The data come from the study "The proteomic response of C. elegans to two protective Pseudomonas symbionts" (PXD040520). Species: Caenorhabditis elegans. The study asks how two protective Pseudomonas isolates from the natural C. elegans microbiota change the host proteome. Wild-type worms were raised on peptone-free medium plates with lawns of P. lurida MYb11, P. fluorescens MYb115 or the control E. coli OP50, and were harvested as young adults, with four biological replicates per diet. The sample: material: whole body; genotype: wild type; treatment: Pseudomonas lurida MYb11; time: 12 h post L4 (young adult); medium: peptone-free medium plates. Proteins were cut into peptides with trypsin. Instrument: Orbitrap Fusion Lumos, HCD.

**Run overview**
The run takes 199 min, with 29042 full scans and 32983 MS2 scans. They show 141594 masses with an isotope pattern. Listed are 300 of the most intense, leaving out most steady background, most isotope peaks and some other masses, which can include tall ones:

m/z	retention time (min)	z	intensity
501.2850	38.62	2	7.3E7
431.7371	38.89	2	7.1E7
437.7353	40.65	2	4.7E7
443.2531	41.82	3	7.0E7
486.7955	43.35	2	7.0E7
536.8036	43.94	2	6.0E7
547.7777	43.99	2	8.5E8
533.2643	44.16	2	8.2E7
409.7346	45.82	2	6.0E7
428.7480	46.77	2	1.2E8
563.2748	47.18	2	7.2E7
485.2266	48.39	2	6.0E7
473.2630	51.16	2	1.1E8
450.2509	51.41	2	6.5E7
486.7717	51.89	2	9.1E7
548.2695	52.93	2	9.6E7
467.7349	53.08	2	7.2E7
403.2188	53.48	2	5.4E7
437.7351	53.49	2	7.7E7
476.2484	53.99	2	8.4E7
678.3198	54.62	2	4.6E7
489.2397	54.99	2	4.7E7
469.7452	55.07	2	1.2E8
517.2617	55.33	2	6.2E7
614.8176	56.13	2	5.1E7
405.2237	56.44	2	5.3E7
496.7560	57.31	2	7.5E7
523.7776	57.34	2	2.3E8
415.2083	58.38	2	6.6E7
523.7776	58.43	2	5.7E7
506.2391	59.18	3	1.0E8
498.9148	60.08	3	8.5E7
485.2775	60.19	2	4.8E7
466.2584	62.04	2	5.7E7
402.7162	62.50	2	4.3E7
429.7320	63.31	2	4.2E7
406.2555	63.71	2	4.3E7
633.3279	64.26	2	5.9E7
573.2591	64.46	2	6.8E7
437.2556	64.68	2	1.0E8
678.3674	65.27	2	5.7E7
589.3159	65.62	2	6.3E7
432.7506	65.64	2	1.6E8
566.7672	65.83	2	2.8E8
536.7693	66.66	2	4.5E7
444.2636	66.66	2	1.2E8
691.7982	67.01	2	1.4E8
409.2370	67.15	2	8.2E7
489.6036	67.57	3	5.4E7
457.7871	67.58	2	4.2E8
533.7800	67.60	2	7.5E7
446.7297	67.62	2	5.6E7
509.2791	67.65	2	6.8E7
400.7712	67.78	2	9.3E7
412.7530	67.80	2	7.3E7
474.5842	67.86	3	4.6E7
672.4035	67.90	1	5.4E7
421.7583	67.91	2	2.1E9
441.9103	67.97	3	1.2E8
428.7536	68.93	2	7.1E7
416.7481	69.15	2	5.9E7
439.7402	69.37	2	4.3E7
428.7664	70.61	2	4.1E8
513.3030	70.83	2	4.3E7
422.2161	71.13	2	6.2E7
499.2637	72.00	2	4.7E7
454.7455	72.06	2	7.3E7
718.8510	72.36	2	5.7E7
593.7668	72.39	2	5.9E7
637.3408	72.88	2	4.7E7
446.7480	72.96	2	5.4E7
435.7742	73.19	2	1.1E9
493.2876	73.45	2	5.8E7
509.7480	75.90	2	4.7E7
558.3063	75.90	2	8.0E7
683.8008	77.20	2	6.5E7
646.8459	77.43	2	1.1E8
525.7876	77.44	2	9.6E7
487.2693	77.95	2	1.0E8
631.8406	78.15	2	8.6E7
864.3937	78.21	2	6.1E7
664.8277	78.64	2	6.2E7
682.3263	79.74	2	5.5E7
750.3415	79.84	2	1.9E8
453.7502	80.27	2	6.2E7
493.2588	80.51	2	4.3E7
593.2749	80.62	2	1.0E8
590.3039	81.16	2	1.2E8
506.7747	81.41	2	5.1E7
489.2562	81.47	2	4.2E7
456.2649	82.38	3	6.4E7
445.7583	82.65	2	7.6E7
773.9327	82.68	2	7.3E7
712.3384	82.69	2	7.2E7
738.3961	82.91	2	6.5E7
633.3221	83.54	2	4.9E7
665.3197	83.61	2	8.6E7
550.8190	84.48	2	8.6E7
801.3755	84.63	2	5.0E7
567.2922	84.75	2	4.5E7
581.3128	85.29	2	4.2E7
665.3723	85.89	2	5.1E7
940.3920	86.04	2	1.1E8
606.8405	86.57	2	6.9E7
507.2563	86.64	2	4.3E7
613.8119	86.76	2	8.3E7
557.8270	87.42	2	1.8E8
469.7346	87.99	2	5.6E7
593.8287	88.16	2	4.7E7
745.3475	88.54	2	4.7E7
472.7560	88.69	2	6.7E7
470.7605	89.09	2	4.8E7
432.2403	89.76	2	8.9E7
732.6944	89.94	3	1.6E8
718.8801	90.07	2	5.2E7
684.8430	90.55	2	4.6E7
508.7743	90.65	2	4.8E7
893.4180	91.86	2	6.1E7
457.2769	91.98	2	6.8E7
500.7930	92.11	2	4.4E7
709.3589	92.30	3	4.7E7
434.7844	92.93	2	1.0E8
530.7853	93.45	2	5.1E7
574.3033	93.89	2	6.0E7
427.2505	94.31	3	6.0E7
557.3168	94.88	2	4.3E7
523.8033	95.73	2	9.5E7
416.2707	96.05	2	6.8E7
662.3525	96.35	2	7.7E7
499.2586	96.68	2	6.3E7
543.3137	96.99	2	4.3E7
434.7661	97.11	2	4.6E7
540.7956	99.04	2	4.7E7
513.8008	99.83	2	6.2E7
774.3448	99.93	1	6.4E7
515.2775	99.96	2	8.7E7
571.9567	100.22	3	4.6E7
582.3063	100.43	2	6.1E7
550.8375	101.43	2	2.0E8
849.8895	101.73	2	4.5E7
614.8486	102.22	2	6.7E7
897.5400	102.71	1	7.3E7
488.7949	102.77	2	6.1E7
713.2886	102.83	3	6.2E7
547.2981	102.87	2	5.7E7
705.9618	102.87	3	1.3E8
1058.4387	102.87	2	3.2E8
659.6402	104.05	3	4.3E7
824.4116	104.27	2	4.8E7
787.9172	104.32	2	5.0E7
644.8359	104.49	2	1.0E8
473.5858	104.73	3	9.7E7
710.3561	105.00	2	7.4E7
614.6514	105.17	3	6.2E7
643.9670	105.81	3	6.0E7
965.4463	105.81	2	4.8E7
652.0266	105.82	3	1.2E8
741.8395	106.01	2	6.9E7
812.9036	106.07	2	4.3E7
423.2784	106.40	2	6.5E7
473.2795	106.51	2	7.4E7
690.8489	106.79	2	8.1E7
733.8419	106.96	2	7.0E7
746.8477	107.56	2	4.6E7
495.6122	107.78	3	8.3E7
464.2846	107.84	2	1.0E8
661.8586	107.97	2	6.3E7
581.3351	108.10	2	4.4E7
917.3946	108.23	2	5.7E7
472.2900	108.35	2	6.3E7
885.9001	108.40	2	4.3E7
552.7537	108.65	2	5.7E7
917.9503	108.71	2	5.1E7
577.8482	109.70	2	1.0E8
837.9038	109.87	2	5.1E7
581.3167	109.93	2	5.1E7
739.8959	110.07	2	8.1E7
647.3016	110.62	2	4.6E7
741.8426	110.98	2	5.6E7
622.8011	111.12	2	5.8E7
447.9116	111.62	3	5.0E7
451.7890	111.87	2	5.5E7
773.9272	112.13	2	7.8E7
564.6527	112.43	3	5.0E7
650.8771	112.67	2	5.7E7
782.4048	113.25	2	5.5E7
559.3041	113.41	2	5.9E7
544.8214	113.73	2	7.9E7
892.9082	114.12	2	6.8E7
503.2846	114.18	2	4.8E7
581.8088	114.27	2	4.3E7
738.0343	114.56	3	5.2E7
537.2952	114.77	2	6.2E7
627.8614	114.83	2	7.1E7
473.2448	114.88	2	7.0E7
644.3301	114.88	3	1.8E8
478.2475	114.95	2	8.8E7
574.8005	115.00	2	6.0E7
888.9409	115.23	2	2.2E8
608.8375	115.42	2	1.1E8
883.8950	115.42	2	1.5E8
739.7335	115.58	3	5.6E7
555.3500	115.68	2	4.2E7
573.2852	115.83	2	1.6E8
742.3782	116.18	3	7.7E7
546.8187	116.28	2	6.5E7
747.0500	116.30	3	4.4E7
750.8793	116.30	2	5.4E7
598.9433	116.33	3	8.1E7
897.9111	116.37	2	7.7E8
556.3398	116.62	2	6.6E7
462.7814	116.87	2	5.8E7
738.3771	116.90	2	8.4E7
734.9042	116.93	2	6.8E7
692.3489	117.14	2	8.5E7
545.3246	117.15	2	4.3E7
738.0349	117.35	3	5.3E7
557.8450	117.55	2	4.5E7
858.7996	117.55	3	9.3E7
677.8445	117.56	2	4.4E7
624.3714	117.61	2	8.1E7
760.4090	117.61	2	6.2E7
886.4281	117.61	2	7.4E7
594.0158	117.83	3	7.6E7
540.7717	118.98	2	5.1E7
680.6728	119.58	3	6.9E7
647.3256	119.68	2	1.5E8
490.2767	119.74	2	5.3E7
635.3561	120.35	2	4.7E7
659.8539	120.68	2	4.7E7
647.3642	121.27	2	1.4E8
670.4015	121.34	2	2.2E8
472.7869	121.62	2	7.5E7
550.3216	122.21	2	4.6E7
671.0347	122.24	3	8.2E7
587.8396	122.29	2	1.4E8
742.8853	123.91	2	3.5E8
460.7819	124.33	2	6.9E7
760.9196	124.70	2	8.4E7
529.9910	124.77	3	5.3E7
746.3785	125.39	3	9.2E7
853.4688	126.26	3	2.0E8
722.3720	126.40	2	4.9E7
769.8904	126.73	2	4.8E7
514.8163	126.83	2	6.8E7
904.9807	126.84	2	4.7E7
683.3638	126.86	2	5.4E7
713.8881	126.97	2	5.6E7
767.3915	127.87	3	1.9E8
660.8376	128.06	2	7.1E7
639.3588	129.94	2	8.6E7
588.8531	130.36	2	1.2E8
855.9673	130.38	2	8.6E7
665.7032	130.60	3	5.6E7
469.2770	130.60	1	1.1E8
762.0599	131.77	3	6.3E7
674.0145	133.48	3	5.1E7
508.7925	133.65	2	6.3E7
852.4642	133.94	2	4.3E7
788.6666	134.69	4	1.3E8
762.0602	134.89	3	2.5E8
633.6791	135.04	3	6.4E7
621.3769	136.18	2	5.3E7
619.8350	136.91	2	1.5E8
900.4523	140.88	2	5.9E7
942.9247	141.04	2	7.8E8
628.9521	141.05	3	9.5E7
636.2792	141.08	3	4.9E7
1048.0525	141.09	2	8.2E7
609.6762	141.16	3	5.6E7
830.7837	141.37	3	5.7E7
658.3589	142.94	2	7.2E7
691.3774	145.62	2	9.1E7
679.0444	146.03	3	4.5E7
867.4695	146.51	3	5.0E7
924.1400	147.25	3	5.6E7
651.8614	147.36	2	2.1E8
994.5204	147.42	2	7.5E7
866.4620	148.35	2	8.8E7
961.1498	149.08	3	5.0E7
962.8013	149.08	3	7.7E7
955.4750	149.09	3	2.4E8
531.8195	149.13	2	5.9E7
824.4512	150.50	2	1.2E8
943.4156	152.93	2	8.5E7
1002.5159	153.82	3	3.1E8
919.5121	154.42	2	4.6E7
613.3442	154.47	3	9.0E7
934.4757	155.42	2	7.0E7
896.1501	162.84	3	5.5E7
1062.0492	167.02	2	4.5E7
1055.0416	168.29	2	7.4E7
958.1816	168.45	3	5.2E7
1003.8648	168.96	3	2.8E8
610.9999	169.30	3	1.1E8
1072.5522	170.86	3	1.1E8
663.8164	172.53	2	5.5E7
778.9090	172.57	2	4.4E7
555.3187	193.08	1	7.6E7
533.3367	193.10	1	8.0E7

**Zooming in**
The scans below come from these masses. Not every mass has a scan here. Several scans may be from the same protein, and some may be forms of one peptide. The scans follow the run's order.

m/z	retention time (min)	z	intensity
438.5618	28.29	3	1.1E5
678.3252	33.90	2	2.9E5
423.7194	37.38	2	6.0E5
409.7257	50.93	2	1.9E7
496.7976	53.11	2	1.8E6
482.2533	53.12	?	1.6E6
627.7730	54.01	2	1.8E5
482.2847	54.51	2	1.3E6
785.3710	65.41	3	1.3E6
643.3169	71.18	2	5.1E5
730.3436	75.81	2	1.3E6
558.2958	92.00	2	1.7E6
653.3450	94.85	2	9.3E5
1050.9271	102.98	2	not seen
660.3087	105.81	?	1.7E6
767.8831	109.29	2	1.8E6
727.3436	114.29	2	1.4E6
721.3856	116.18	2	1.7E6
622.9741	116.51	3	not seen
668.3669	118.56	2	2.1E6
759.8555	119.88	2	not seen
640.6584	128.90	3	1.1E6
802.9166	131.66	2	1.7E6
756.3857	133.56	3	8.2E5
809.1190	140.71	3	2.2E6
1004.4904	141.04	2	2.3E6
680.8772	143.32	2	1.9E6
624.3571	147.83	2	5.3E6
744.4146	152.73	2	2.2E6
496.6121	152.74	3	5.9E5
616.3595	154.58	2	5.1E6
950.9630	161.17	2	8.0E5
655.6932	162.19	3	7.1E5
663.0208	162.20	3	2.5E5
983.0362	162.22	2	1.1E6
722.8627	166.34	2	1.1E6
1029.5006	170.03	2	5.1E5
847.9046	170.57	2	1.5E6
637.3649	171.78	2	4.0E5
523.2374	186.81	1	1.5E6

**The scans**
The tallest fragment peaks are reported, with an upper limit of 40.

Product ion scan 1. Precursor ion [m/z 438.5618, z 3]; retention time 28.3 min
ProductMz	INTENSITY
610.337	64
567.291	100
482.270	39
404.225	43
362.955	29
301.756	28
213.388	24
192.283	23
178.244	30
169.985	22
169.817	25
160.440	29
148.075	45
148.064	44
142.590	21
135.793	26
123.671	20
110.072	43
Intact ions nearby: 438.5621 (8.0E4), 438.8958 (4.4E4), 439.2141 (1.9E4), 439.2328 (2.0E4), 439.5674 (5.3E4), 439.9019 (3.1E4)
Leading candidate: RPEVQHYQTR
Posterior probability: 0.90
Source protein: Protein F37C4.5 (CELE_ZK1055.7, O76449)
Annotation:
* 110.072 = imm(H)
* 404.225 = y3
* 482.270 = b4
* 567.291 = y4
* 610.337 = b5

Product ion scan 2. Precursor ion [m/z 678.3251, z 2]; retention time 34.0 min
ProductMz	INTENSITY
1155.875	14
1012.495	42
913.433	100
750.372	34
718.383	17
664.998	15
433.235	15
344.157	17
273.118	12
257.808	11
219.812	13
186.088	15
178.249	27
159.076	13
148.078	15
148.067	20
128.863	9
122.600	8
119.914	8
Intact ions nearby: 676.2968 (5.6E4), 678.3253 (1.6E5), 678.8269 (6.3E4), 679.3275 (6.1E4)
Leading candidate: ASGQVYSTETNAK
Posterior probability: 0.90
Source protein: Calcium-transporting ATPase (mca-2, O76833)
Annotation:
* 159.076 = b2
* 186.088 = GQ internal
* 273.118 = SGQ internal
* 344.157 = b4
* 433.235 = y4
* 750.372 = y7
* 913.433 = y8
* 1012.495 = y9

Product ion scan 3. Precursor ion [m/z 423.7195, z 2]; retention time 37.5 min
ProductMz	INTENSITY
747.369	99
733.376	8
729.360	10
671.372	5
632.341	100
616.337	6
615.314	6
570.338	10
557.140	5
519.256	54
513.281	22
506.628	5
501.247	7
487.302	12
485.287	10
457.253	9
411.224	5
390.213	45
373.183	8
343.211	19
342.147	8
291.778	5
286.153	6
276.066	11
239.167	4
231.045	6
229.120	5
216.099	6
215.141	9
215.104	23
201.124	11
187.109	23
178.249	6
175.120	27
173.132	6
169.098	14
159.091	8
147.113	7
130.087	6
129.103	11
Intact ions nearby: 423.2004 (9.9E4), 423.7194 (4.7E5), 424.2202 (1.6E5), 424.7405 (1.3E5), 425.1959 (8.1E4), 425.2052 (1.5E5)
Leading candidate: VDLESQR
Posterior probability: 0.99
Source protein: Ras-related protein Rab-7a (rab-7, Q23146)
Annotation:
* 175.120 = y1
* 187.109 = a2
* 201.124 = DL-28 internal
* 215.104 = b2
* 216.099 = SQ internal
* 229.120 = DL internal
* 286.153 = y2-17
* 373.183 = y3-17
* 390.213 = y3
* 501.247 = y4-18
* 519.256 = y4
* 615.314 = y5-17
* 632.341 = y5
* 729.360 = y6-18
* 747.369 = y6

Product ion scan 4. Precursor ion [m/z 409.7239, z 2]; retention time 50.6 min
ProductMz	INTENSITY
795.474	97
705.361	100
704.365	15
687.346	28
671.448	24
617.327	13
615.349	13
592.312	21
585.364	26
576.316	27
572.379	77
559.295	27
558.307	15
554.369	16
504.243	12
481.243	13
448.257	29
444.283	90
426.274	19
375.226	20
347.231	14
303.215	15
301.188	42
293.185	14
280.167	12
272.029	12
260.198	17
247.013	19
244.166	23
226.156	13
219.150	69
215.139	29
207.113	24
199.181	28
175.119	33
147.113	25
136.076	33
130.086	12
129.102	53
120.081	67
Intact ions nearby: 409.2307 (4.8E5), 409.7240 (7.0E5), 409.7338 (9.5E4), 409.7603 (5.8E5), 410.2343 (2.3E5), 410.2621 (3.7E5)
Leading candidate: IEQFGPK
Posterior probability: 0.99
Source protein: Calcium-transporting ATPase (mca-2, O76833)
Annotation:
* 120.081 = imm(F)
* 129.102 = y1-18
* 130.086 = y1-17
* 147.113 = y1
* 215.139 = a2
* 226.156 = y2-18
* 244.166 = y2
* 301.188 = y3
* 448.257 = y4
* 559.295 = y5-17
* 576.316 = y5
* 687.346 = y6-18
* 705.361 = y6

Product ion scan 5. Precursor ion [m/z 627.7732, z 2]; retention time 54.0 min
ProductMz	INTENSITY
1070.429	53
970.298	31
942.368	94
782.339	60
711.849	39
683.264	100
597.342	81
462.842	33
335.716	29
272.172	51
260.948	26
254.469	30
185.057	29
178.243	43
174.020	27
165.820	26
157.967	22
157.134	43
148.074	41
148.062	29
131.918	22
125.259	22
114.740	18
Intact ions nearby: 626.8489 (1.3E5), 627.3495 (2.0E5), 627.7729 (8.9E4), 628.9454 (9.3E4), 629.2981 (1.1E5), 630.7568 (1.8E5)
Leading candidate: ALQC(cam)VC(cam)C(cam)TSR
Posterior probability: 0.90
Source protein: Secreted protein (perm-2, O44145)
Annotation:
* 157.134 = a2
* 683.264 = y5
* 782.339 = y6
* 942.368 = y7
* 1070.429 = y8

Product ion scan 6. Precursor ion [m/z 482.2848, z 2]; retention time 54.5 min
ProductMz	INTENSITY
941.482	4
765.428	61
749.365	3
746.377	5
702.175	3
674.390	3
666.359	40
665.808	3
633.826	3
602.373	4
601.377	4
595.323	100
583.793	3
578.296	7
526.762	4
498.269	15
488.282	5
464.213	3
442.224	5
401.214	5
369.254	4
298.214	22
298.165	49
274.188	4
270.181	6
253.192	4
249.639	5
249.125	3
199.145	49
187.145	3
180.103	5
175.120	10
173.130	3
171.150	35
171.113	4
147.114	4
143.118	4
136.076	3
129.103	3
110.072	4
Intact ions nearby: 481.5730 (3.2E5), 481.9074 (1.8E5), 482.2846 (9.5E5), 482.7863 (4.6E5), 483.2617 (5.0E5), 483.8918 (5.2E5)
Leading candidate: VVVAPPPER
Posterior probability: 0.99
Source protein: Alpha-actinin, sarcomeric (atn-1, Q23158)
Annotation:
* 143.118 = VA-28 internal
* 171.113 = VA internal
* 171.150 = a2
* 175.120 = y1
* 199.145 = b2
* 249.639 = y4^2+
* 270.181 = VVA internal
* 298.165 = y5^2+
* 298.214 = b3
* 369.254 = b4
* 401.214 = y3
* 498.269 = y4
* 578.296 = y5-17
* 595.323 = y5
* 666.359 = y6
* 765.428 = y7

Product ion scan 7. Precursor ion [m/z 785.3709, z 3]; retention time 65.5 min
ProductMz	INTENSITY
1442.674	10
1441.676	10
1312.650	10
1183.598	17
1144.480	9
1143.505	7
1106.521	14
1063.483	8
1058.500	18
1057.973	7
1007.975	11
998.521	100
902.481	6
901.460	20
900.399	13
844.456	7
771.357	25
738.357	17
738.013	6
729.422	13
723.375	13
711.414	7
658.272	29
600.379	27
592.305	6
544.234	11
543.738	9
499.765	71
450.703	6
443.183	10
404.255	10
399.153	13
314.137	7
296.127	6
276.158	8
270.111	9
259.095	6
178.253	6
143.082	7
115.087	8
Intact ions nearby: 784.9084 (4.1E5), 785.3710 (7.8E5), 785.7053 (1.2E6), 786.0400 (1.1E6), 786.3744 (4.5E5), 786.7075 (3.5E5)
Leading candidate: AAPTDETNIEEGGAPGDEPVKEK
Posterior probability: 0.99
Source protein: Caveolin-1 (cav-1, Q94051)
Annotation:
* 115.087 = a2
* 143.082 = b2
* 259.095 = EE internal
* 270.111 = PGD internal
* 276.158 = y2
* 296.127 = PTD-18 internal
* 314.137 = PTD internal
* 399.153 = PGDE internal
* 404.255 = y3
* 443.183 = PTDE internal
* 499.765 = y9^2+
* 592.305 = y12^2+
* 600.379 = y5
* 658.272 = PTDETN internal
* 711.414 = y6-18
* 729.422 = y6
* 738.013 = y21^3+
* 844.456 = y7
* 901.460 = y8
* 998.521 = y9
* 1057.973 = y20^2+
* 1106.521 = y21^2+
* 1183.598 = y12
* 1312.650 = y13
* 1441.676 = y14
* 1442.674 = y14 M+1

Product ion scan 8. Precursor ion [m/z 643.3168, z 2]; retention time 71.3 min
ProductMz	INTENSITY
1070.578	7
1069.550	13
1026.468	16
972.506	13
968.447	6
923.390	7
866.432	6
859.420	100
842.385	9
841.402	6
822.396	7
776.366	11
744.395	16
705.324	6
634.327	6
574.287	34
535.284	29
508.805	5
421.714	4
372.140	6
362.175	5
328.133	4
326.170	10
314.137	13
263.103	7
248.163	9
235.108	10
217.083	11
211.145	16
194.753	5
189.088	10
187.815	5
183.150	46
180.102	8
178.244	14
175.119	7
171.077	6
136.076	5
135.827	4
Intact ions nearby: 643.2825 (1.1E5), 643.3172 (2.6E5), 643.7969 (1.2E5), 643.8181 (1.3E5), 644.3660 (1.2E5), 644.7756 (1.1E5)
Leading candidate: TDPIN(deam)GLPNDTK
Posterior probability: 0.99
Source protein: Calcium-transporting ATPase (mca-2, O76833)
Annotation:
* 183.150 = PI-28 internal
* 189.088 = a2
* 211.145 = PI internal
* 217.083 = b2
* 248.163 = y2
* 314.137 = b3
* 535.284 = y10^2+
* 574.287 = y5
* 744.395 = y7
* 841.402 = y8-18
* 842.385 = y8-17
* 859.420 = y8
* 972.506 = y9
* 1069.550 = y10

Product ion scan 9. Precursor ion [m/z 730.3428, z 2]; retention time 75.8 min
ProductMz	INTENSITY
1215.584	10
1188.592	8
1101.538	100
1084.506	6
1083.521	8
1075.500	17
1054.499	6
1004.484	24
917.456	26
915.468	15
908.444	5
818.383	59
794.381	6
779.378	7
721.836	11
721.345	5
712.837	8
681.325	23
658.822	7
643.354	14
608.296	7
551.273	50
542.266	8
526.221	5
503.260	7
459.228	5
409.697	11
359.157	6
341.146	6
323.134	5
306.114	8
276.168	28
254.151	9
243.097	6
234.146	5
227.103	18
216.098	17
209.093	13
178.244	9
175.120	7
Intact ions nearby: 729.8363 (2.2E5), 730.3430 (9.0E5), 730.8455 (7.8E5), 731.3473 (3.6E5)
Leading candidate: (ac)-TTNPSVHEFETR
Posterior probability: 0.99
Source protein: Protein F37C4.5 (CELE_ZK1055.7, O76449)
Annotation:
* 175.120 = y1
* 216.098 = TN internal
* 227.103 = b2-18
* 276.168 = y2
* 341.146 = b3-18
* 359.157 = b3
* 409.697 = y6^2+
* 459.228 = y7^2+
* 526.221 = b5-17
* 542.266 = y9-18^2+
* 551.273 = y9^2+
* 608.296 = y10^2+
* 658.822 = y11^2+
* 681.325 = y5
* 721.345 = precursor-18^2+
* 721.836 = precursor-17^2+
* 779.378 = b7
* 818.383 = y6
* 917.456 = y7
* 1004.484 = y8
* 1083.521 = y9-18
* 1084.506 = y9-17
* 1101.538 = y9
* 1215.584 = y10

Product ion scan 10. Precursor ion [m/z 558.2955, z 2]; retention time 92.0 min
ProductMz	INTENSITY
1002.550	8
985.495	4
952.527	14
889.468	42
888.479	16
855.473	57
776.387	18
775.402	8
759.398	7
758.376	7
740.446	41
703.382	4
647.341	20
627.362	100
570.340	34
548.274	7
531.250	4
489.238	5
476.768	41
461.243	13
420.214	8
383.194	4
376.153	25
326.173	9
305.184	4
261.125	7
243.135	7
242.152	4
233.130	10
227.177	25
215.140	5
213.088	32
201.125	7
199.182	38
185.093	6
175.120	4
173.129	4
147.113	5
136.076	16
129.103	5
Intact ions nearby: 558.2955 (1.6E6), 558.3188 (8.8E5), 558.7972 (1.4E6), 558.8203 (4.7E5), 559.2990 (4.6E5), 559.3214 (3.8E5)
Leading candidate: YPDIGPINAR
Posterior probability: 0.99
Source protein: Alpha-actinin, sarcomeric (atn-1, Q23158)
Annotation:
* 136.076 = imm(Y)
* 175.120 = y1
* 185.093 = PD-28 internal
* 213.088 = PD internal
* 233.130 = a2
* 261.125 = b2
* 326.173 = PDI internal
* 376.153 = b3
* 383.194 = PDIG internal
* 461.243 = a4
* 476.768 = y9^2+
* 489.238 = b4
* 570.340 = y5
* 627.362 = y6
* 740.446 = y7
* 855.473 = y8
* 952.527 = y9

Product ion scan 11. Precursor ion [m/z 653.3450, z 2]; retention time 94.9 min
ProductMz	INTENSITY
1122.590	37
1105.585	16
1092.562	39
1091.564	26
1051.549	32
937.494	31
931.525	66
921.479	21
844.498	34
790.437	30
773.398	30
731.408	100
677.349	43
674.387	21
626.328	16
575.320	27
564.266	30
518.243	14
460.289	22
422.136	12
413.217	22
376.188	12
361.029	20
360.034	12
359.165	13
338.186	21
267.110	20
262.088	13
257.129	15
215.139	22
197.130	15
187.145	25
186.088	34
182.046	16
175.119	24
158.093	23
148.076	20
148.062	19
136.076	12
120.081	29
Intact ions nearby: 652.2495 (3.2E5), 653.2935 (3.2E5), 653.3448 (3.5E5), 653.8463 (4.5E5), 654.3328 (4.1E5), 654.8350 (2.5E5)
Leading candidate: LTC(cam)SLGVDTAIR
Posterior probability: 0.99
Source protein: Protein F37C4.5 (CELE_ZK1055.7, O76449)
Annotation:
* 158.093 = y1-17
* 175.119 = y1
* 187.145 = a2
* 197.130 = b2-18
* 215.139 = b2
* 460.289 = y4
* 575.320 = y5
* 674.387 = y6
* 731.408 = y7
* 844.498 = y8
* 931.525 = y9
* 1091.564 = y10
Apparently also in the isolation window: NAANFILSTNDK (2+, m/z 654.33): b2 186.088, y5 564.266, y6 677.349, y7 790.437, y9 1051.549, y10 1122.590

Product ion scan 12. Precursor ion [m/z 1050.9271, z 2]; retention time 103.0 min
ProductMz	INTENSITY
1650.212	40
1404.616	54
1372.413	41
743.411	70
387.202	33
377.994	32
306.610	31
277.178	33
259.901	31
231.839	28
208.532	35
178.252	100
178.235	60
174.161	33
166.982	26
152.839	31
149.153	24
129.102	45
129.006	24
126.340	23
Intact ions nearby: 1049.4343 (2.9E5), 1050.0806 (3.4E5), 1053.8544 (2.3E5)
Leading candidate: not identified

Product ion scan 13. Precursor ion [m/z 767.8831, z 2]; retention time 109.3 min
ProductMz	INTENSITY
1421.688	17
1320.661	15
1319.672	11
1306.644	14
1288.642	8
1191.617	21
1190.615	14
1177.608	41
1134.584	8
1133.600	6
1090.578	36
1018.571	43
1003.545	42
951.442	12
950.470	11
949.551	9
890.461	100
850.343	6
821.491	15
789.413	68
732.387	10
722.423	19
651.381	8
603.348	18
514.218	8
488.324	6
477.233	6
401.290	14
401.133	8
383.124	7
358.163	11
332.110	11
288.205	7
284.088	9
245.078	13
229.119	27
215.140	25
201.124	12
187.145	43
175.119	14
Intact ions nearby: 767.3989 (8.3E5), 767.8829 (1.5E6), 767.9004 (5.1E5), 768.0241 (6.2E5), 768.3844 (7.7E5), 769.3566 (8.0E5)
Leading candidate: IDESSLTGESDLIR
Posterior probability: 0.99
Source protein: Calcium-transporting ATPase (mca-2, O76833)
Annotation:
* 175.119 = y1
* 187.145 = LT-28 internal
* 201.124 = a2
* 215.140 = LT internal
* 229.119 = b2
* 245.078 = DE internal
* 288.205 = y2
* 332.110 = DES internal
* 358.163 = b3
* 401.290 = y3
* 514.218 = b5-18
* 603.348 = y5
* 732.387 = y6
* 789.413 = y7
* 890.461 = y8
* 1003.545 = y9
* 1090.578 = y10
* 1177.608 = y11
* 1288.642 = y12-18
* 1306.644 = y12
* 1421.688 = y13

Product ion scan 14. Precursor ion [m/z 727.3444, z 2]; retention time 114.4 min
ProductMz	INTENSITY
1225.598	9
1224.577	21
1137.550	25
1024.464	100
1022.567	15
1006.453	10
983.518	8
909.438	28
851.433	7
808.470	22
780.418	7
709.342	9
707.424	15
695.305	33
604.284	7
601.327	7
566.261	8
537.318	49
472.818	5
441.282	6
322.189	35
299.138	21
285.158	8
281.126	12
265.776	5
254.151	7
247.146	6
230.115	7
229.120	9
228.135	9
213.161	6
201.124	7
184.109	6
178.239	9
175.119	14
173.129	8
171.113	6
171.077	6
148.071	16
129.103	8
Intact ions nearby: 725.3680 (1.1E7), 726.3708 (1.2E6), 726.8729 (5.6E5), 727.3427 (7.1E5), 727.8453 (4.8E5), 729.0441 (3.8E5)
Leading candidate: AGTSIDTIEEDFR
Posterior probability: 0.99
Source protein: Alpha-actinin, sarcomeric (atn-1, Q23158)
Annotation:
* 173.129 = SI-28 internal
* 175.119 = y1
* 201.124 = SI internal
* 229.120 = ID internal
* 230.115 = b3
* 299.138 = b4-18
* 322.189 = y2
* 566.261 = y4
* 604.284 = y10-17^2+
* 695.305 = y5
* 909.438 = y7
* 1006.453 = y8-18
* 1024.464 = y8
* 1137.550 = y9
* 1224.577 = y10

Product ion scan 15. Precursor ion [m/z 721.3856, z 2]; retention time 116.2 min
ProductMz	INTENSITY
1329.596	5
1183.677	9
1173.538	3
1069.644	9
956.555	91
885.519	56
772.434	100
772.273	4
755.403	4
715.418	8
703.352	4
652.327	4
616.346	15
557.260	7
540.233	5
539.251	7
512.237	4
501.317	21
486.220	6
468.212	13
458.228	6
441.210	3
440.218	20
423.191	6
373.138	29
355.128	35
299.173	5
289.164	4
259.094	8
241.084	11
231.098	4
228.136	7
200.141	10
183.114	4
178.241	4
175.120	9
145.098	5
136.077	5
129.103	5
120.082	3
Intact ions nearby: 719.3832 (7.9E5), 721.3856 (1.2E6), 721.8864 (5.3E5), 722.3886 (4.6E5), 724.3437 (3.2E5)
Leading candidate: EENIAIGVDLVNR
Posterior probability: 0.99
Source protein: Caveolin-1 (cav-1, Q94051)
Annotation:
* 175.120 = y1
* 200.141 = NI-28 internal
* 228.136 = NI internal
* 231.098 = a2
* 241.084 = b2-18
* 259.094 = b2
* 289.164 = y2
* 299.173 = NIA internal
* 355.128 = b3-18
* 373.138 = b3
* 458.228 = a4
* 468.212 = b4-18
* 486.220 = b4
* 501.317 = y4
* 539.251 = b5-18
* 540.233 = b5-17
* 557.260 = b5
* 616.346 = y5
* 652.327 = b6-18
* 715.418 = y6
* 755.403 = y7-17
* 772.434 = y7
* 885.519 = y8
* 956.555 = y9
* 1069.644 = y10
* 1183.677 = y11

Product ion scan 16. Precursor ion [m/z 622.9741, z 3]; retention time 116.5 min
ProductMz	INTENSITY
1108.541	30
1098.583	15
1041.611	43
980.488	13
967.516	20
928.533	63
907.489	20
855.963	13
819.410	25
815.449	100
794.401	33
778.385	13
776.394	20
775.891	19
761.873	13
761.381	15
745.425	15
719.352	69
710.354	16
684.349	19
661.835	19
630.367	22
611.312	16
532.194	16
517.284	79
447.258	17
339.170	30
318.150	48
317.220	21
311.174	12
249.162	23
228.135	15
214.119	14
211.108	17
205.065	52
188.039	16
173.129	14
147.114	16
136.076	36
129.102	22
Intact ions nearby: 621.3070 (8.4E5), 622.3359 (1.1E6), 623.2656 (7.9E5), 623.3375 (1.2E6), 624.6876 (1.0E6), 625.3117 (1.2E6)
Leading candidate: AGTSIDTIEEDFRN(deam)GLK
Posterior probability: 0.95
Source protein: Alpha-actinin, sarcomeric (atn-1, Q23158)
Annotation:
* 129.102 = y1-18
* 147.114 = y1
* 317.220 = y3
* 611.312 = y10^2+
* 661.835 = y11^2+
* 710.354 = y12-18^2+
* 719.352 = y12^2+
* 775.891 = y13^2+
* 776.394 = y13^2+ M+1
* 819.410 = y14^2+
* 1108.541 = y9

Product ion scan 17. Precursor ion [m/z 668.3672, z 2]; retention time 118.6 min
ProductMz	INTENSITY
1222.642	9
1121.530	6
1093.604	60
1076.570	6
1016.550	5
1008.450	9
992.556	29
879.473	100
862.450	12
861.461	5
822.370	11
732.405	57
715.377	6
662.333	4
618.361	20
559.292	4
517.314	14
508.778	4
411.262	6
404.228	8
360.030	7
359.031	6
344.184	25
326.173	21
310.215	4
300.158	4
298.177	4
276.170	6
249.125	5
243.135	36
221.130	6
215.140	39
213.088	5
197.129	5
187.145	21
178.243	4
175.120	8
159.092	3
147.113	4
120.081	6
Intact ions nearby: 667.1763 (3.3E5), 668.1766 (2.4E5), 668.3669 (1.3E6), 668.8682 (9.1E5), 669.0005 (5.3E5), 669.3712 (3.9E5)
Leading candidate: LETLFNTLQTR
Posterior probability: 0.99
Source protein: Alpha-actinin, sarcomeric (atn-1, Q23158)
Annotation:
* 120.081 = imm(F)
* 175.120 = y1
* 215.140 = a2
* 243.135 = b2
* 276.170 = y2
* 326.173 = b3-18
* 344.184 = b3
* 404.228 = y3
* 517.314 = y4
* 618.361 = y5
* 715.377 = y6-17
* 732.405 = y6
* 861.461 = y7-18
* 862.450 = y7-17
* 879.473 = y7
* 992.556 = y8
* 1093.604 = y9
* 1222.642 = y10

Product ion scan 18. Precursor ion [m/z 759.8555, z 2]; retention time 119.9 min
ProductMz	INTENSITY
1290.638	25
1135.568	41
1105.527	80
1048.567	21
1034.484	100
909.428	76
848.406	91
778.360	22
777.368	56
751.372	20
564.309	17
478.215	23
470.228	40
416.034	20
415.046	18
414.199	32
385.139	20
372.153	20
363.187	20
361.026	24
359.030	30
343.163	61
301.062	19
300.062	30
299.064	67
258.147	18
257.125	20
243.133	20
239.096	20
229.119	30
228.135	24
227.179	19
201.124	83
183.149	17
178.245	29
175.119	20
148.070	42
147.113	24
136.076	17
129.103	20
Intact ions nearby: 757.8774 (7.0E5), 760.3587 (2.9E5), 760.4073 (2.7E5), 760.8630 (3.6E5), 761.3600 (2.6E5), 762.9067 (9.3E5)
Leading candidate: DINAAWAGLEDSEK
Posterior probability: 0.99
Source protein: Alpha-actinin, sarcomeric (atn-1, Q23158)
Annotation:
* 129.103 = y1-18
* 147.113 = y1
* 201.124 = a2
* 228.135 = IN internal
* 229.119 = b2
* 243.133 = LE internal
* 257.125 = NAA internal
* 258.147 = y2-18
* 343.163 = b3
* 363.187 = y3
* 414.199 = b4
* 478.215 = y4
* 777.368 = y7
* 848.406 = y8
* 1034.484 = y9
* 1105.527 = y10

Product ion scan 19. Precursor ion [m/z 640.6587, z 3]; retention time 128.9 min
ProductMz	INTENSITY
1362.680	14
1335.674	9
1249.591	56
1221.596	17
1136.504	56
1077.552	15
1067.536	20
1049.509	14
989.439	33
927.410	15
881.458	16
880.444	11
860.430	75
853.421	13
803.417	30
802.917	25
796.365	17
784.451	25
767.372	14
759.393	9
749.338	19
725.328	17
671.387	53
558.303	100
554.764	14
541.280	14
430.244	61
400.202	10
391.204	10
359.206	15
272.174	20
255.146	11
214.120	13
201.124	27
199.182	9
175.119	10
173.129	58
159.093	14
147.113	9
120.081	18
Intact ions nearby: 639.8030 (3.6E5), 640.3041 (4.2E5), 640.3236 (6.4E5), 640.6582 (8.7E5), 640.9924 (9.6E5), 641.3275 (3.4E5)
Leading candidate: SLDSWRDEFLIQASPR
Posterior probability: 0.99
Source protein: Ras-related protein Rab-7a (rab-7, Q23146)
Annotation:
* 120.081 = imm(F)
* 159.093 = imm(W)
* 173.129 = a2
* 175.119 = y1
* 201.124 = b2
* 255.146 = y2-17
* 272.174 = y2
* 359.206 = y3
* 430.244 = y4
* 541.280 = y5-17
* 558.303 = y5
* 671.387 = y6
* 802.917 = y13^2+
* 803.417 = y13^2+ M+1
* 860.430 = y14^2+
* 989.439 = b8
* 1136.504 = b9
* 1221.596 = a10
* 1249.591 = b10
* 1362.680 = b11

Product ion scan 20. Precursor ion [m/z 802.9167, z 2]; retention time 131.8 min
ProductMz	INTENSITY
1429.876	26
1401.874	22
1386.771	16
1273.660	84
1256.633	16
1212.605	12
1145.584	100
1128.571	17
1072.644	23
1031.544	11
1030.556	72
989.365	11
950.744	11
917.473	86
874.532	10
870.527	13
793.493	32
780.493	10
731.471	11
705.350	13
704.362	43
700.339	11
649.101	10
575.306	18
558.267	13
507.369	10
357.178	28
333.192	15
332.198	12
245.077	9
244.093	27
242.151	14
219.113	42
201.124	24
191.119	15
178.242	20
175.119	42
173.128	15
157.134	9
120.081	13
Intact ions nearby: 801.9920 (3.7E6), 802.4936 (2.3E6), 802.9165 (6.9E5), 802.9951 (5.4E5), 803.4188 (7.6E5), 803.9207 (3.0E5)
Leading candidate: FAIQDINVEELSAR
Posterior probability: 0.99
Source protein: Alpha-actinin, sarcomeric (atn-1, Q23158)
Annotation:
* 120.081 = imm(F)
* 173.128 = LS-28 internal
* 175.119 = y1
* 191.119 = a2
* 201.124 = LS internal
* 219.113 = b2
* 242.151 = IQ internal
* 244.093 = QD internal
* 332.198 = b3
* 333.192 = y3
* 357.178 = IQD internal
* 704.362 = y6
* 917.473 = y8
* 1030.556 = y9
* 1145.584 = y10

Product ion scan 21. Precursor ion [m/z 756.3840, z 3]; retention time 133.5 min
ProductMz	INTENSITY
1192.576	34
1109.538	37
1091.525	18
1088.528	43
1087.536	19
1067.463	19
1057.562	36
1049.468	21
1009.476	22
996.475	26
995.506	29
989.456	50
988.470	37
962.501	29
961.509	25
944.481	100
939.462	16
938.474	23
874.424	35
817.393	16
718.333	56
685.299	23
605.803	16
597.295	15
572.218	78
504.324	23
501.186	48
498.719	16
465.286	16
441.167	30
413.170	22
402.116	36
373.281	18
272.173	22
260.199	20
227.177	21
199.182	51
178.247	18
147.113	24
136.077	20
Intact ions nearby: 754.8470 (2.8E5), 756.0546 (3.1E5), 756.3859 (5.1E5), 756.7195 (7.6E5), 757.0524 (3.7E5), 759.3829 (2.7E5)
Leading candidate: no reliable match

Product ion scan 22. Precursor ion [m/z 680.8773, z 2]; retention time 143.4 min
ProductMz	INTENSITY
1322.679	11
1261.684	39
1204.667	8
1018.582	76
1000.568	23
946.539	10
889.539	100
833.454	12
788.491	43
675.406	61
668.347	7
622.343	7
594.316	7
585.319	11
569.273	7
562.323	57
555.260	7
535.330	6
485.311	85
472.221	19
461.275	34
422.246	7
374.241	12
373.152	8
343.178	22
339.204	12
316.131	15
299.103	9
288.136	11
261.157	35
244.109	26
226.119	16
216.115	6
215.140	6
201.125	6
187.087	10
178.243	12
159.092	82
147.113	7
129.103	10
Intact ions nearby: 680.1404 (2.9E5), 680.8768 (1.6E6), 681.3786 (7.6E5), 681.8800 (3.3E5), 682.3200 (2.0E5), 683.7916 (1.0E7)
Leading candidate: VGWETLLTSINK
Posterior probability: 0.99
Source protein: Alpha-actinin, sarcomeric (atn-1, Q23158)
Annotation:
* 129.103 = a2
* 147.113 = y1
* 159.092 = imm(W)
* 201.125 = SI internal
* 215.140 = TL internal
* 216.115 = GW-28 internal
* 244.109 = GW internal
* 261.157 = y2
* 288.136 = WE-28 internal
* 316.131 = WE internal
* 343.178 = b3
* 373.152 = GWE internal
* 374.241 = y3
* 461.275 = y4
* 472.221 = b4
* 555.260 = b5-18
* 562.323 = y5
* 594.316 = y10-17^2+
* 622.343 = y11-18^2+
* 668.347 = b6-18
* 675.406 = y6
* 788.491 = y7
* 889.539 = y8
* 1000.568 = y9-18
* 1018.582 = y9
* 1204.667 = y10
* 1261.684 = y11

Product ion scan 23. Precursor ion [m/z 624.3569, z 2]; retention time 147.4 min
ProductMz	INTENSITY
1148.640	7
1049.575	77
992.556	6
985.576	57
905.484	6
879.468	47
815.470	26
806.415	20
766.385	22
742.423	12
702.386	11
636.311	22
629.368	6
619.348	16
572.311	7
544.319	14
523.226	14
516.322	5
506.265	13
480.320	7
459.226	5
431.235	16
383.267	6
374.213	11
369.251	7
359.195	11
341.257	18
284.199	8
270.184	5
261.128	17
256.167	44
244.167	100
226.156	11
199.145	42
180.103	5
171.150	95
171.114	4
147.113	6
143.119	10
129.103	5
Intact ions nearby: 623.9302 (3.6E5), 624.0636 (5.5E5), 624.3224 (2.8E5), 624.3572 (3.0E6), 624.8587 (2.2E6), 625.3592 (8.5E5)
Leading candidate: VVGILM(ox)IFDPK
Posterior probability: 0.99
Source protein: Secreted protein (perm-2, O44145)
Annotation:
* 129.103 = y1-18
* 143.119 = GI-28 internal
* 147.113 = y1
* 171.114 = GI internal
* 171.150 = a2
* 199.145 = b2
* 226.156 = y2-18
* 244.167 = y2
* 256.167 = b3
* 261.128 = LM(ox) internal
* 270.184 = VGI internal
* 284.199 = GIL internal
* 341.257 = a4
* 359.195 = y3
* 369.251 = b4
* 374.213 = ILM(ox) internal
* 383.267 = VGIL internal
* 431.235 = y7-18^2+
* 506.265 = y4
* 523.226 = M(ox)IFD internal
* 619.348 = y5
* 629.368 = b6
* 702.386 = y6-64
* 766.385 = y6
* 815.470 = y7-64
* 879.468 = y7
* 985.576 = y9-64
* 992.556 = y8
* 1049.575 = y9
* 1148.640 = y10

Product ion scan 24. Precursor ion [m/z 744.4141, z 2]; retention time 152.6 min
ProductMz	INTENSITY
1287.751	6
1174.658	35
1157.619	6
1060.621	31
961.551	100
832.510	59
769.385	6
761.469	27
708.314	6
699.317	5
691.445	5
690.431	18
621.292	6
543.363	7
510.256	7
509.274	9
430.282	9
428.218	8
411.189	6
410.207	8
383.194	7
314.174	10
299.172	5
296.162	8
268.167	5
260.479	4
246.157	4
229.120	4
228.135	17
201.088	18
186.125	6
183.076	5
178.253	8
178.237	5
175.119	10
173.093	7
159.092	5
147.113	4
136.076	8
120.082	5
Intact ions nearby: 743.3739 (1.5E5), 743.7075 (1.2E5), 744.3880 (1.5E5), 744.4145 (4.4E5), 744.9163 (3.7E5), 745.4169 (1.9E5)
Leading candidate: EALNVEAAFLAIAR
Posterior probability: 0.99
Source protein: Ras-related protein Rab-7a (rab-7, Q23146)
Annotation:
* 120.082 = imm(F)
* 173.093 = a2
* 175.119 = y1
* 183.076 = b2-18
* 201.088 = b2
* 228.135 = LN internal
* 229.120 = VE internal
* 246.157 = y2
* 296.162 = b3-18
* 299.172 = ALN internal
* 314.174 = b3
* 410.207 = b4-18
* 411.189 = b4-17
* 428.218 = b4
* 430.282 = y4
* 509.274 = b5-18
* 510.256 = b5-17
* 543.363 = y5
* 690.431 = y6
* 761.469 = y7
* 832.510 = y8
* 961.551 = y9
* 1060.621 = y10
* 1157.619 = y11-17
* 1174.658 = y11
* 1287.751 = y12

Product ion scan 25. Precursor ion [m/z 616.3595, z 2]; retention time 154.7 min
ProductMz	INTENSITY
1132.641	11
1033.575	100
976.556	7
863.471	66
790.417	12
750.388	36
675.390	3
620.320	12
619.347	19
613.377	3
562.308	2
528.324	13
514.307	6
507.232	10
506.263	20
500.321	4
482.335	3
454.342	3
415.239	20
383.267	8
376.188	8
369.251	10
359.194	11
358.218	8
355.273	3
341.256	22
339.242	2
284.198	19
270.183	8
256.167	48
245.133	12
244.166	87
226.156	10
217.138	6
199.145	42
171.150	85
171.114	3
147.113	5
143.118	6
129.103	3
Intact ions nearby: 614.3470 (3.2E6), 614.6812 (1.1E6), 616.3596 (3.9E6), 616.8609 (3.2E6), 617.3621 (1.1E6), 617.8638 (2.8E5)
Relative to scan 23, the neutral mass is about 15.99 Da lighter. The peaks in common include scan 23's b2, b3, b4, y1, y2, y3, y4 and y5. Moved by the same mass: scan 23's b6 to 613.377, y6 to 750.388, y7 to 863.471, y8 to 976.556, y9 to 1033.575.
Leading candidate: VVGILMIFDPK
Posterior probability: 0.99
Source protein: Secreted protein (perm-2, O44145)
Annotation:
* 129.103 = y1-18
* 143.118 = GI-28 internal
* 147.113 = y1
* 171.114 = GI internal
* 171.150 = a2
* 199.145 = b2
* 217.138 = LM-28 internal
* 226.156 = y2-18
* 244.166 = y2
* 245.133 = LM internal
* 256.167 = b3
* 270.183 = VGI internal
* 284.198 = GIL internal
* 341.256 = a4
* 358.218 = ILM internal
* 359.194 = y3
* 369.251 = b4
* 376.188 = IFD internal
* 383.267 = VGIL internal
* 415.239 = GILM internal
* 454.342 = a5
* 482.335 = b5
* 506.263 = y4
* 507.232 = MIFD internal
* 613.377 = b6
* 619.347 = y5
* 750.388 = y6
* 863.471 = y7
* 976.556 = y8
* 1033.575 = y9
* 1132.641 = y10

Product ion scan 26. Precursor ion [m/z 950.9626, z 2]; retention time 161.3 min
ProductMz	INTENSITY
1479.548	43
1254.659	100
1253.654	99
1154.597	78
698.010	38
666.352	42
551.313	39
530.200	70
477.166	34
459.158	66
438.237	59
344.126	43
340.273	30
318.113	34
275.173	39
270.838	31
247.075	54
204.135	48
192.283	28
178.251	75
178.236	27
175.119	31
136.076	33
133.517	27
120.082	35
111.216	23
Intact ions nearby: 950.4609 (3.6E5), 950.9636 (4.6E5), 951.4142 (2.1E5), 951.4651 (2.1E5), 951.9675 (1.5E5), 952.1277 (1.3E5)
Leading candidate: no confident match

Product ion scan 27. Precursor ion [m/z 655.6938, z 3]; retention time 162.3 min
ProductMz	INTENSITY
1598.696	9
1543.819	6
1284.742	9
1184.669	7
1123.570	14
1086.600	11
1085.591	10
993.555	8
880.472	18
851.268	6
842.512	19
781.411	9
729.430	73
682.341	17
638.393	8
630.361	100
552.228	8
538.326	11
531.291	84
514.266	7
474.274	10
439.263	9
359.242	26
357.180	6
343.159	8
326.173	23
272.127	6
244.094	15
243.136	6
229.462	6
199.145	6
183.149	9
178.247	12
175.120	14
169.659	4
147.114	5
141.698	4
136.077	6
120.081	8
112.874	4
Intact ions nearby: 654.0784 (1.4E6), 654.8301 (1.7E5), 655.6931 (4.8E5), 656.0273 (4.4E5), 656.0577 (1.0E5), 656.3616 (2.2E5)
Leading candidate: GGEPLDIVVNELVVGDIAR
Posterior probability: 0.99
Source protein: Calcium-transporting ATPase (mca-2, O76833)
Annotation:
* 175.120 = y1
* 199.145 = VV internal
* 243.136 = EL internal
* 244.094 = b3
* 272.127 = VGD internal
* 326.173 = PLD internal
* 357.180 = NEL internal
* 359.242 = y3
* 474.274 = y4
* 514.266 = y5-17
* 531.291 = y5
* 538.326 = PLDIV internal
* 630.361 = y6
* 682.341 = b7
* 729.430 = y7
* 781.411 = b8
* 842.512 = y8
* 880.472 = b9
* 1085.591 = y10
* 1086.600 = y10 M+1
* 1123.570 = b11
* 1184.669 = y11

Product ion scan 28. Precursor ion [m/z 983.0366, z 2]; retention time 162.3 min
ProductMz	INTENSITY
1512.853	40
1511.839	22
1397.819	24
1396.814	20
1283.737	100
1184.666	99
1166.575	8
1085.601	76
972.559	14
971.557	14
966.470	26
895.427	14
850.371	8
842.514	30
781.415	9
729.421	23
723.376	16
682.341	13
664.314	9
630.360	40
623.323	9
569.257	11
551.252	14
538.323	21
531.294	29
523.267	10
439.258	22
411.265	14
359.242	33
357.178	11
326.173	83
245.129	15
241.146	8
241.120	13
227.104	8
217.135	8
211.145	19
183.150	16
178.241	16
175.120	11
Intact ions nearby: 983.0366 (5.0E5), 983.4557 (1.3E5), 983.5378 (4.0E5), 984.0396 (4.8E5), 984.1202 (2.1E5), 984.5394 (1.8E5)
The same neutral mass as scan 27, at another charge and at about the same time. Shared peaks include scan 27's y1, y3, y5, y6, y7, y8, y10 and y11.
Leading candidate: GGEPLDIVVNELVVGDIAR
Posterior probability: 0.99
Source protein: Calcium-transporting ATPase (mca-2, O76833)
Annotation:
* 175.120 = y1
* 183.150 = PL-28 internal
* 211.145 = PL internal
* 227.104 = EP internal
* 326.173 = PLD internal
* 357.178 = NEL internal
* 359.242 = y3
* 439.258 = PLDI internal
* 531.294 = y5
* 538.323 = PLDIV internal
* 551.252 = b6-18
* 569.257 = b6
* 630.360 = y6
* 682.341 = b7
* 729.421 = y7
* 781.415 = b8
* 842.514 = y8
* 971.557 = y9
* 972.559 = y9 M+1
* 1085.601 = y10
* 1184.666 = y11
* 1283.737 = y12
* 1396.814 = y13
* 1397.819 = y13 M+1
* 1511.839 = y14
* 1512.853 = y14 M+1

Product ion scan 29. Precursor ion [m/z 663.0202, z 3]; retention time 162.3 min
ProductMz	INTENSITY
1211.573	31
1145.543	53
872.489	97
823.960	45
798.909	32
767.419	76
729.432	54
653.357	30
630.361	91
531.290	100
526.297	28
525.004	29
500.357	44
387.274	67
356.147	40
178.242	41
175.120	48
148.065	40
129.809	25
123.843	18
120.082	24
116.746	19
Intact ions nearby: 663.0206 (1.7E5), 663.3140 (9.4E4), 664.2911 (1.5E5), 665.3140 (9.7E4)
Relative to scan 27, the neutral mass is about 21.98 Da heavier. The peaks in common include scan 27's y1, y5, y6 and y7. Shifted by that mass: scan 27's b11 to 1145.543.
Leading candidate: GGEPLDIVVNELVVGDIAR, carrying a sodium ion in place of a proton (+21.982 Da) at an undetermined site
Posterior probability: 0.90
Source protein: Calcium-transporting ATPase (mca-2, O76833)
Annotation:
* 175.120 = y1
* 531.290 = y5
* 630.361 = y6
* 653.357 = y12^2+
* 729.432 = y7
* 767.419 = y14^2+
* 823.960 = y15^2+
* 872.489 = y16^2+
* 1145.543 = b11

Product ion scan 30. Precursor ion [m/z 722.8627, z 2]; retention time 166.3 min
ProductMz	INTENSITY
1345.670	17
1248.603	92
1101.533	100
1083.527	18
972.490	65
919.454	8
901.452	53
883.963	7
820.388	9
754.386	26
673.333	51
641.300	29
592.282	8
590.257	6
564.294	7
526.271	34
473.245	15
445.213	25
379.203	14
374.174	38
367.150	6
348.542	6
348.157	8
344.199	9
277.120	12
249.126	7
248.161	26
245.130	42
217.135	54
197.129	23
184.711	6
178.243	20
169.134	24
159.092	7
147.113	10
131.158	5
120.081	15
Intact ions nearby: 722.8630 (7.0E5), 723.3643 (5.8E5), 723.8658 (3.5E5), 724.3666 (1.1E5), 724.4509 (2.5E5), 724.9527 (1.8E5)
Leading candidate: VPFEAFLDFMTK
Posterior probability: 0.99
Source protein: Alpha-actinin, sarcomeric (atn-1, Q23158)
Annotation:
* 120.081 = imm(F)
* 147.113 = y1
* 169.134 = a2
* 197.129 = b2
* 217.135 = PF-28 internal
* 245.130 = PF internal
* 248.161 = y2
* 249.126 = FE-28 internal
* 277.120 = FE internal
* 344.199 = b3
* 348.157 = FEA internal
* 374.174 = PFE internal
* 379.203 = y3
* 445.213 = PFEA internal
* 473.245 = b4
* 526.271 = y4
* 592.282 = PFEAF internal
* 641.300 = y5
* 673.333 = y11^2+
* 754.386 = y6
* 901.452 = y7
* 919.454 = b8
* 972.490 = y8
* 1083.527 = y9-18
* 1101.533 = y9
* 1248.603 = y10

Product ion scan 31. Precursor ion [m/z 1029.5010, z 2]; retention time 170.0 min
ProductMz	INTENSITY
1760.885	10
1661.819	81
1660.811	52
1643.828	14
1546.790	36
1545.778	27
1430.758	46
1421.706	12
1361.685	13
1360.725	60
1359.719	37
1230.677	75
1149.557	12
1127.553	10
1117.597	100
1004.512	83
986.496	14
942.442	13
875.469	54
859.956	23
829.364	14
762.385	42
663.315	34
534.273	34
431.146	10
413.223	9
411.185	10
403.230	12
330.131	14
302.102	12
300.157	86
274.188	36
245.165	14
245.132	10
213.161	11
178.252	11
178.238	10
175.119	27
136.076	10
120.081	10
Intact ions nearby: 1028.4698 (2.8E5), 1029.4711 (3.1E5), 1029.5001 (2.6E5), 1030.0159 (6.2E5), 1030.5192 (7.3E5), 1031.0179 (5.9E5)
Leading candidate: no peptide assigned

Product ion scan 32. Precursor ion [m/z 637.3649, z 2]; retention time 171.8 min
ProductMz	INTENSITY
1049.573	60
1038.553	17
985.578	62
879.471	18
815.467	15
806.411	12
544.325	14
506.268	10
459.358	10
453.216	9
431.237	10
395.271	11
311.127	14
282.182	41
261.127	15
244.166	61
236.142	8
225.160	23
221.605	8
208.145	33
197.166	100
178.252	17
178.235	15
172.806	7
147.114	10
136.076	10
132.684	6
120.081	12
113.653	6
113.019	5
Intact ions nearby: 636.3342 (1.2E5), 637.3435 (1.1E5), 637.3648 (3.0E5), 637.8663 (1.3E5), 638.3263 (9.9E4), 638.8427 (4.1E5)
Compared with scan 23, this peptide measures about 26.02 Da heavier. Recurring here: scan 23's y1, y2, y4, y7 and y9. Moved by the same mass: that scan's b2 to 225.160, b3 to 282.182, b4 to 395.271.
Leading candidate: (+26)-VVGILM(ox)IFDPK
Posterior probability: 0.85
Close rivals: none of these 0.15
Source protein: Secreted protein (perm-2, O44145)
Annotation:
* 120.081 = imm(F)
* 147.114 = y1
* 197.166 = a2
* 225.160 = b2
* 244.166 = y2
* 261.127 = LM(ox) internal
* 282.182 = b3
* 395.271 = b4
* 431.237 = y7-18^2+
* 506.268 = y4
* 815.467 = y7-64
* 879.471 = y7
* 985.578 = y9-64
* 1049.573 = y9

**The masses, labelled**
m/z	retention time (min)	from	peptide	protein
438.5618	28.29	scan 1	RPEVQHYQTR	Protein F37C4.5 (O76449)
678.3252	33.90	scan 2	ASGQVYSTETNAK	mca-2
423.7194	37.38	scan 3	VDLESQR	rab-7
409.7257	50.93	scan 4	IEQFGPK	mca-2
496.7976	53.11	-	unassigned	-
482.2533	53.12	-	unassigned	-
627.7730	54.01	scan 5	ALQC(cam)VC(cam)C(cam)TSR	perm-2
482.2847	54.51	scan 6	VVVAPPPER	atn-1
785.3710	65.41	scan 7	AAPTDETNIEEGGAPGDEPVKEK	cav-1
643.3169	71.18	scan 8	TDPIN(deam)GLPNDTK	mca-2
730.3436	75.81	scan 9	(ac)-TTNPSVHEFETR	Protein F37C4.5 (O76449)
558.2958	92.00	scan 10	YPDIGPINAR	atn-1
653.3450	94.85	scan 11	LTC(cam)SLGVDTAIR	Protein F37C4.5 (O76449)
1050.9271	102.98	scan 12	unassigned	-
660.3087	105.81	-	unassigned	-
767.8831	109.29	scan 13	IDESSLTGESDLIR	mca-2
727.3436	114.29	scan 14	AGTSIDTIEEDFR	atn-1
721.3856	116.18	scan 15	EENIAIGVDLVNR	cav-1
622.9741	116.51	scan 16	AGTSIDTIEEDFRN(deam)GLK	atn-1
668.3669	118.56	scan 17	LETLFNTLQTR	atn-1
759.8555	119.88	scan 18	DINAAWAGLEDSEK	atn-1
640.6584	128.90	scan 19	SLDSWRDEFLIQASPR	rab-7
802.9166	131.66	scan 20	FAIQDINVEELSAR	atn-1
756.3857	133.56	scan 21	unassigned	-
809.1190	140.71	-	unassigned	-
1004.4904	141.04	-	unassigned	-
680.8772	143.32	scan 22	VGWETLLTSINK	atn-1
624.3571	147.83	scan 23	VVGILM(ox)IFDPK	perm-2
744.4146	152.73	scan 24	EALNVEAAFLAIAR	rab-7
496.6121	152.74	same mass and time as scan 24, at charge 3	EALNVEAAFLAIAR	rab-7
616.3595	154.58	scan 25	VVGILMIFDPK	perm-2
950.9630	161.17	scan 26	unassigned	-
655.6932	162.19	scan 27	GGEPLDIVVNELVVGDIAR	mca-2
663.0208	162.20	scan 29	GGEPLDIVVNELVVGDIAR with a sodium ion in place of a proton (+21.982 Da); the site is not settled	mca-2
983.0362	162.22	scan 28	GGEPLDIVVNELVVGDIAR	mca-2
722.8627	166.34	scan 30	VPFEAFLDFMTK	atn-1
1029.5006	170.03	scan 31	unassigned	-
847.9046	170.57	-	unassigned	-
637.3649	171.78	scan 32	(+26)-VVGILM(ox)IFDPK	perm-2
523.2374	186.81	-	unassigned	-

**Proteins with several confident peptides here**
- Scans 1, 9 and 11: 3 peptides of Protein F37C4.5 (CELE_ZK1055.7, O76449). These scans cover residues 2-13, 290-299 and 432-443 of its 570 residues.
- Scans 2, 4, 8, 13, 27, 28 and 29: 5 peptides of Calcium-transporting ATPase (mca-2, O76833). These scans cover residues 45-56, 171-189, 210-223, 571-577 and 1138-1150 of its 1158 residues.
- Scans 3, 19 and 24: 3 peptides of Ras-related protein Rab-7a (rab-7, Q23146). These scans cover residues 99-114, 128-134 and 160-173 of its 209 residues.
- Scans 5, 23, 25 and 32: 2 peptides of Secreted protein (perm-2, O44145). These scans cover residues 162-172 and 192-201 of its 203 residues.
- Scans 6, 10, 14, 16, 17, 18, 20, 22 and 30: 9 peptides of Alpha-actinin, sarcomeric (atn-1, Q23158). These scans cover residues 54-70, 140-153, 272-280, 365-375, 394-407, 497-506, 747-758 and 838-849 of its 920 residues.
- Scans 7 and 15: 2 peptides of Caveolin-1 (cav-1, Q94051). These scans cover residues 52-74 and 93-105 of its 235 residues.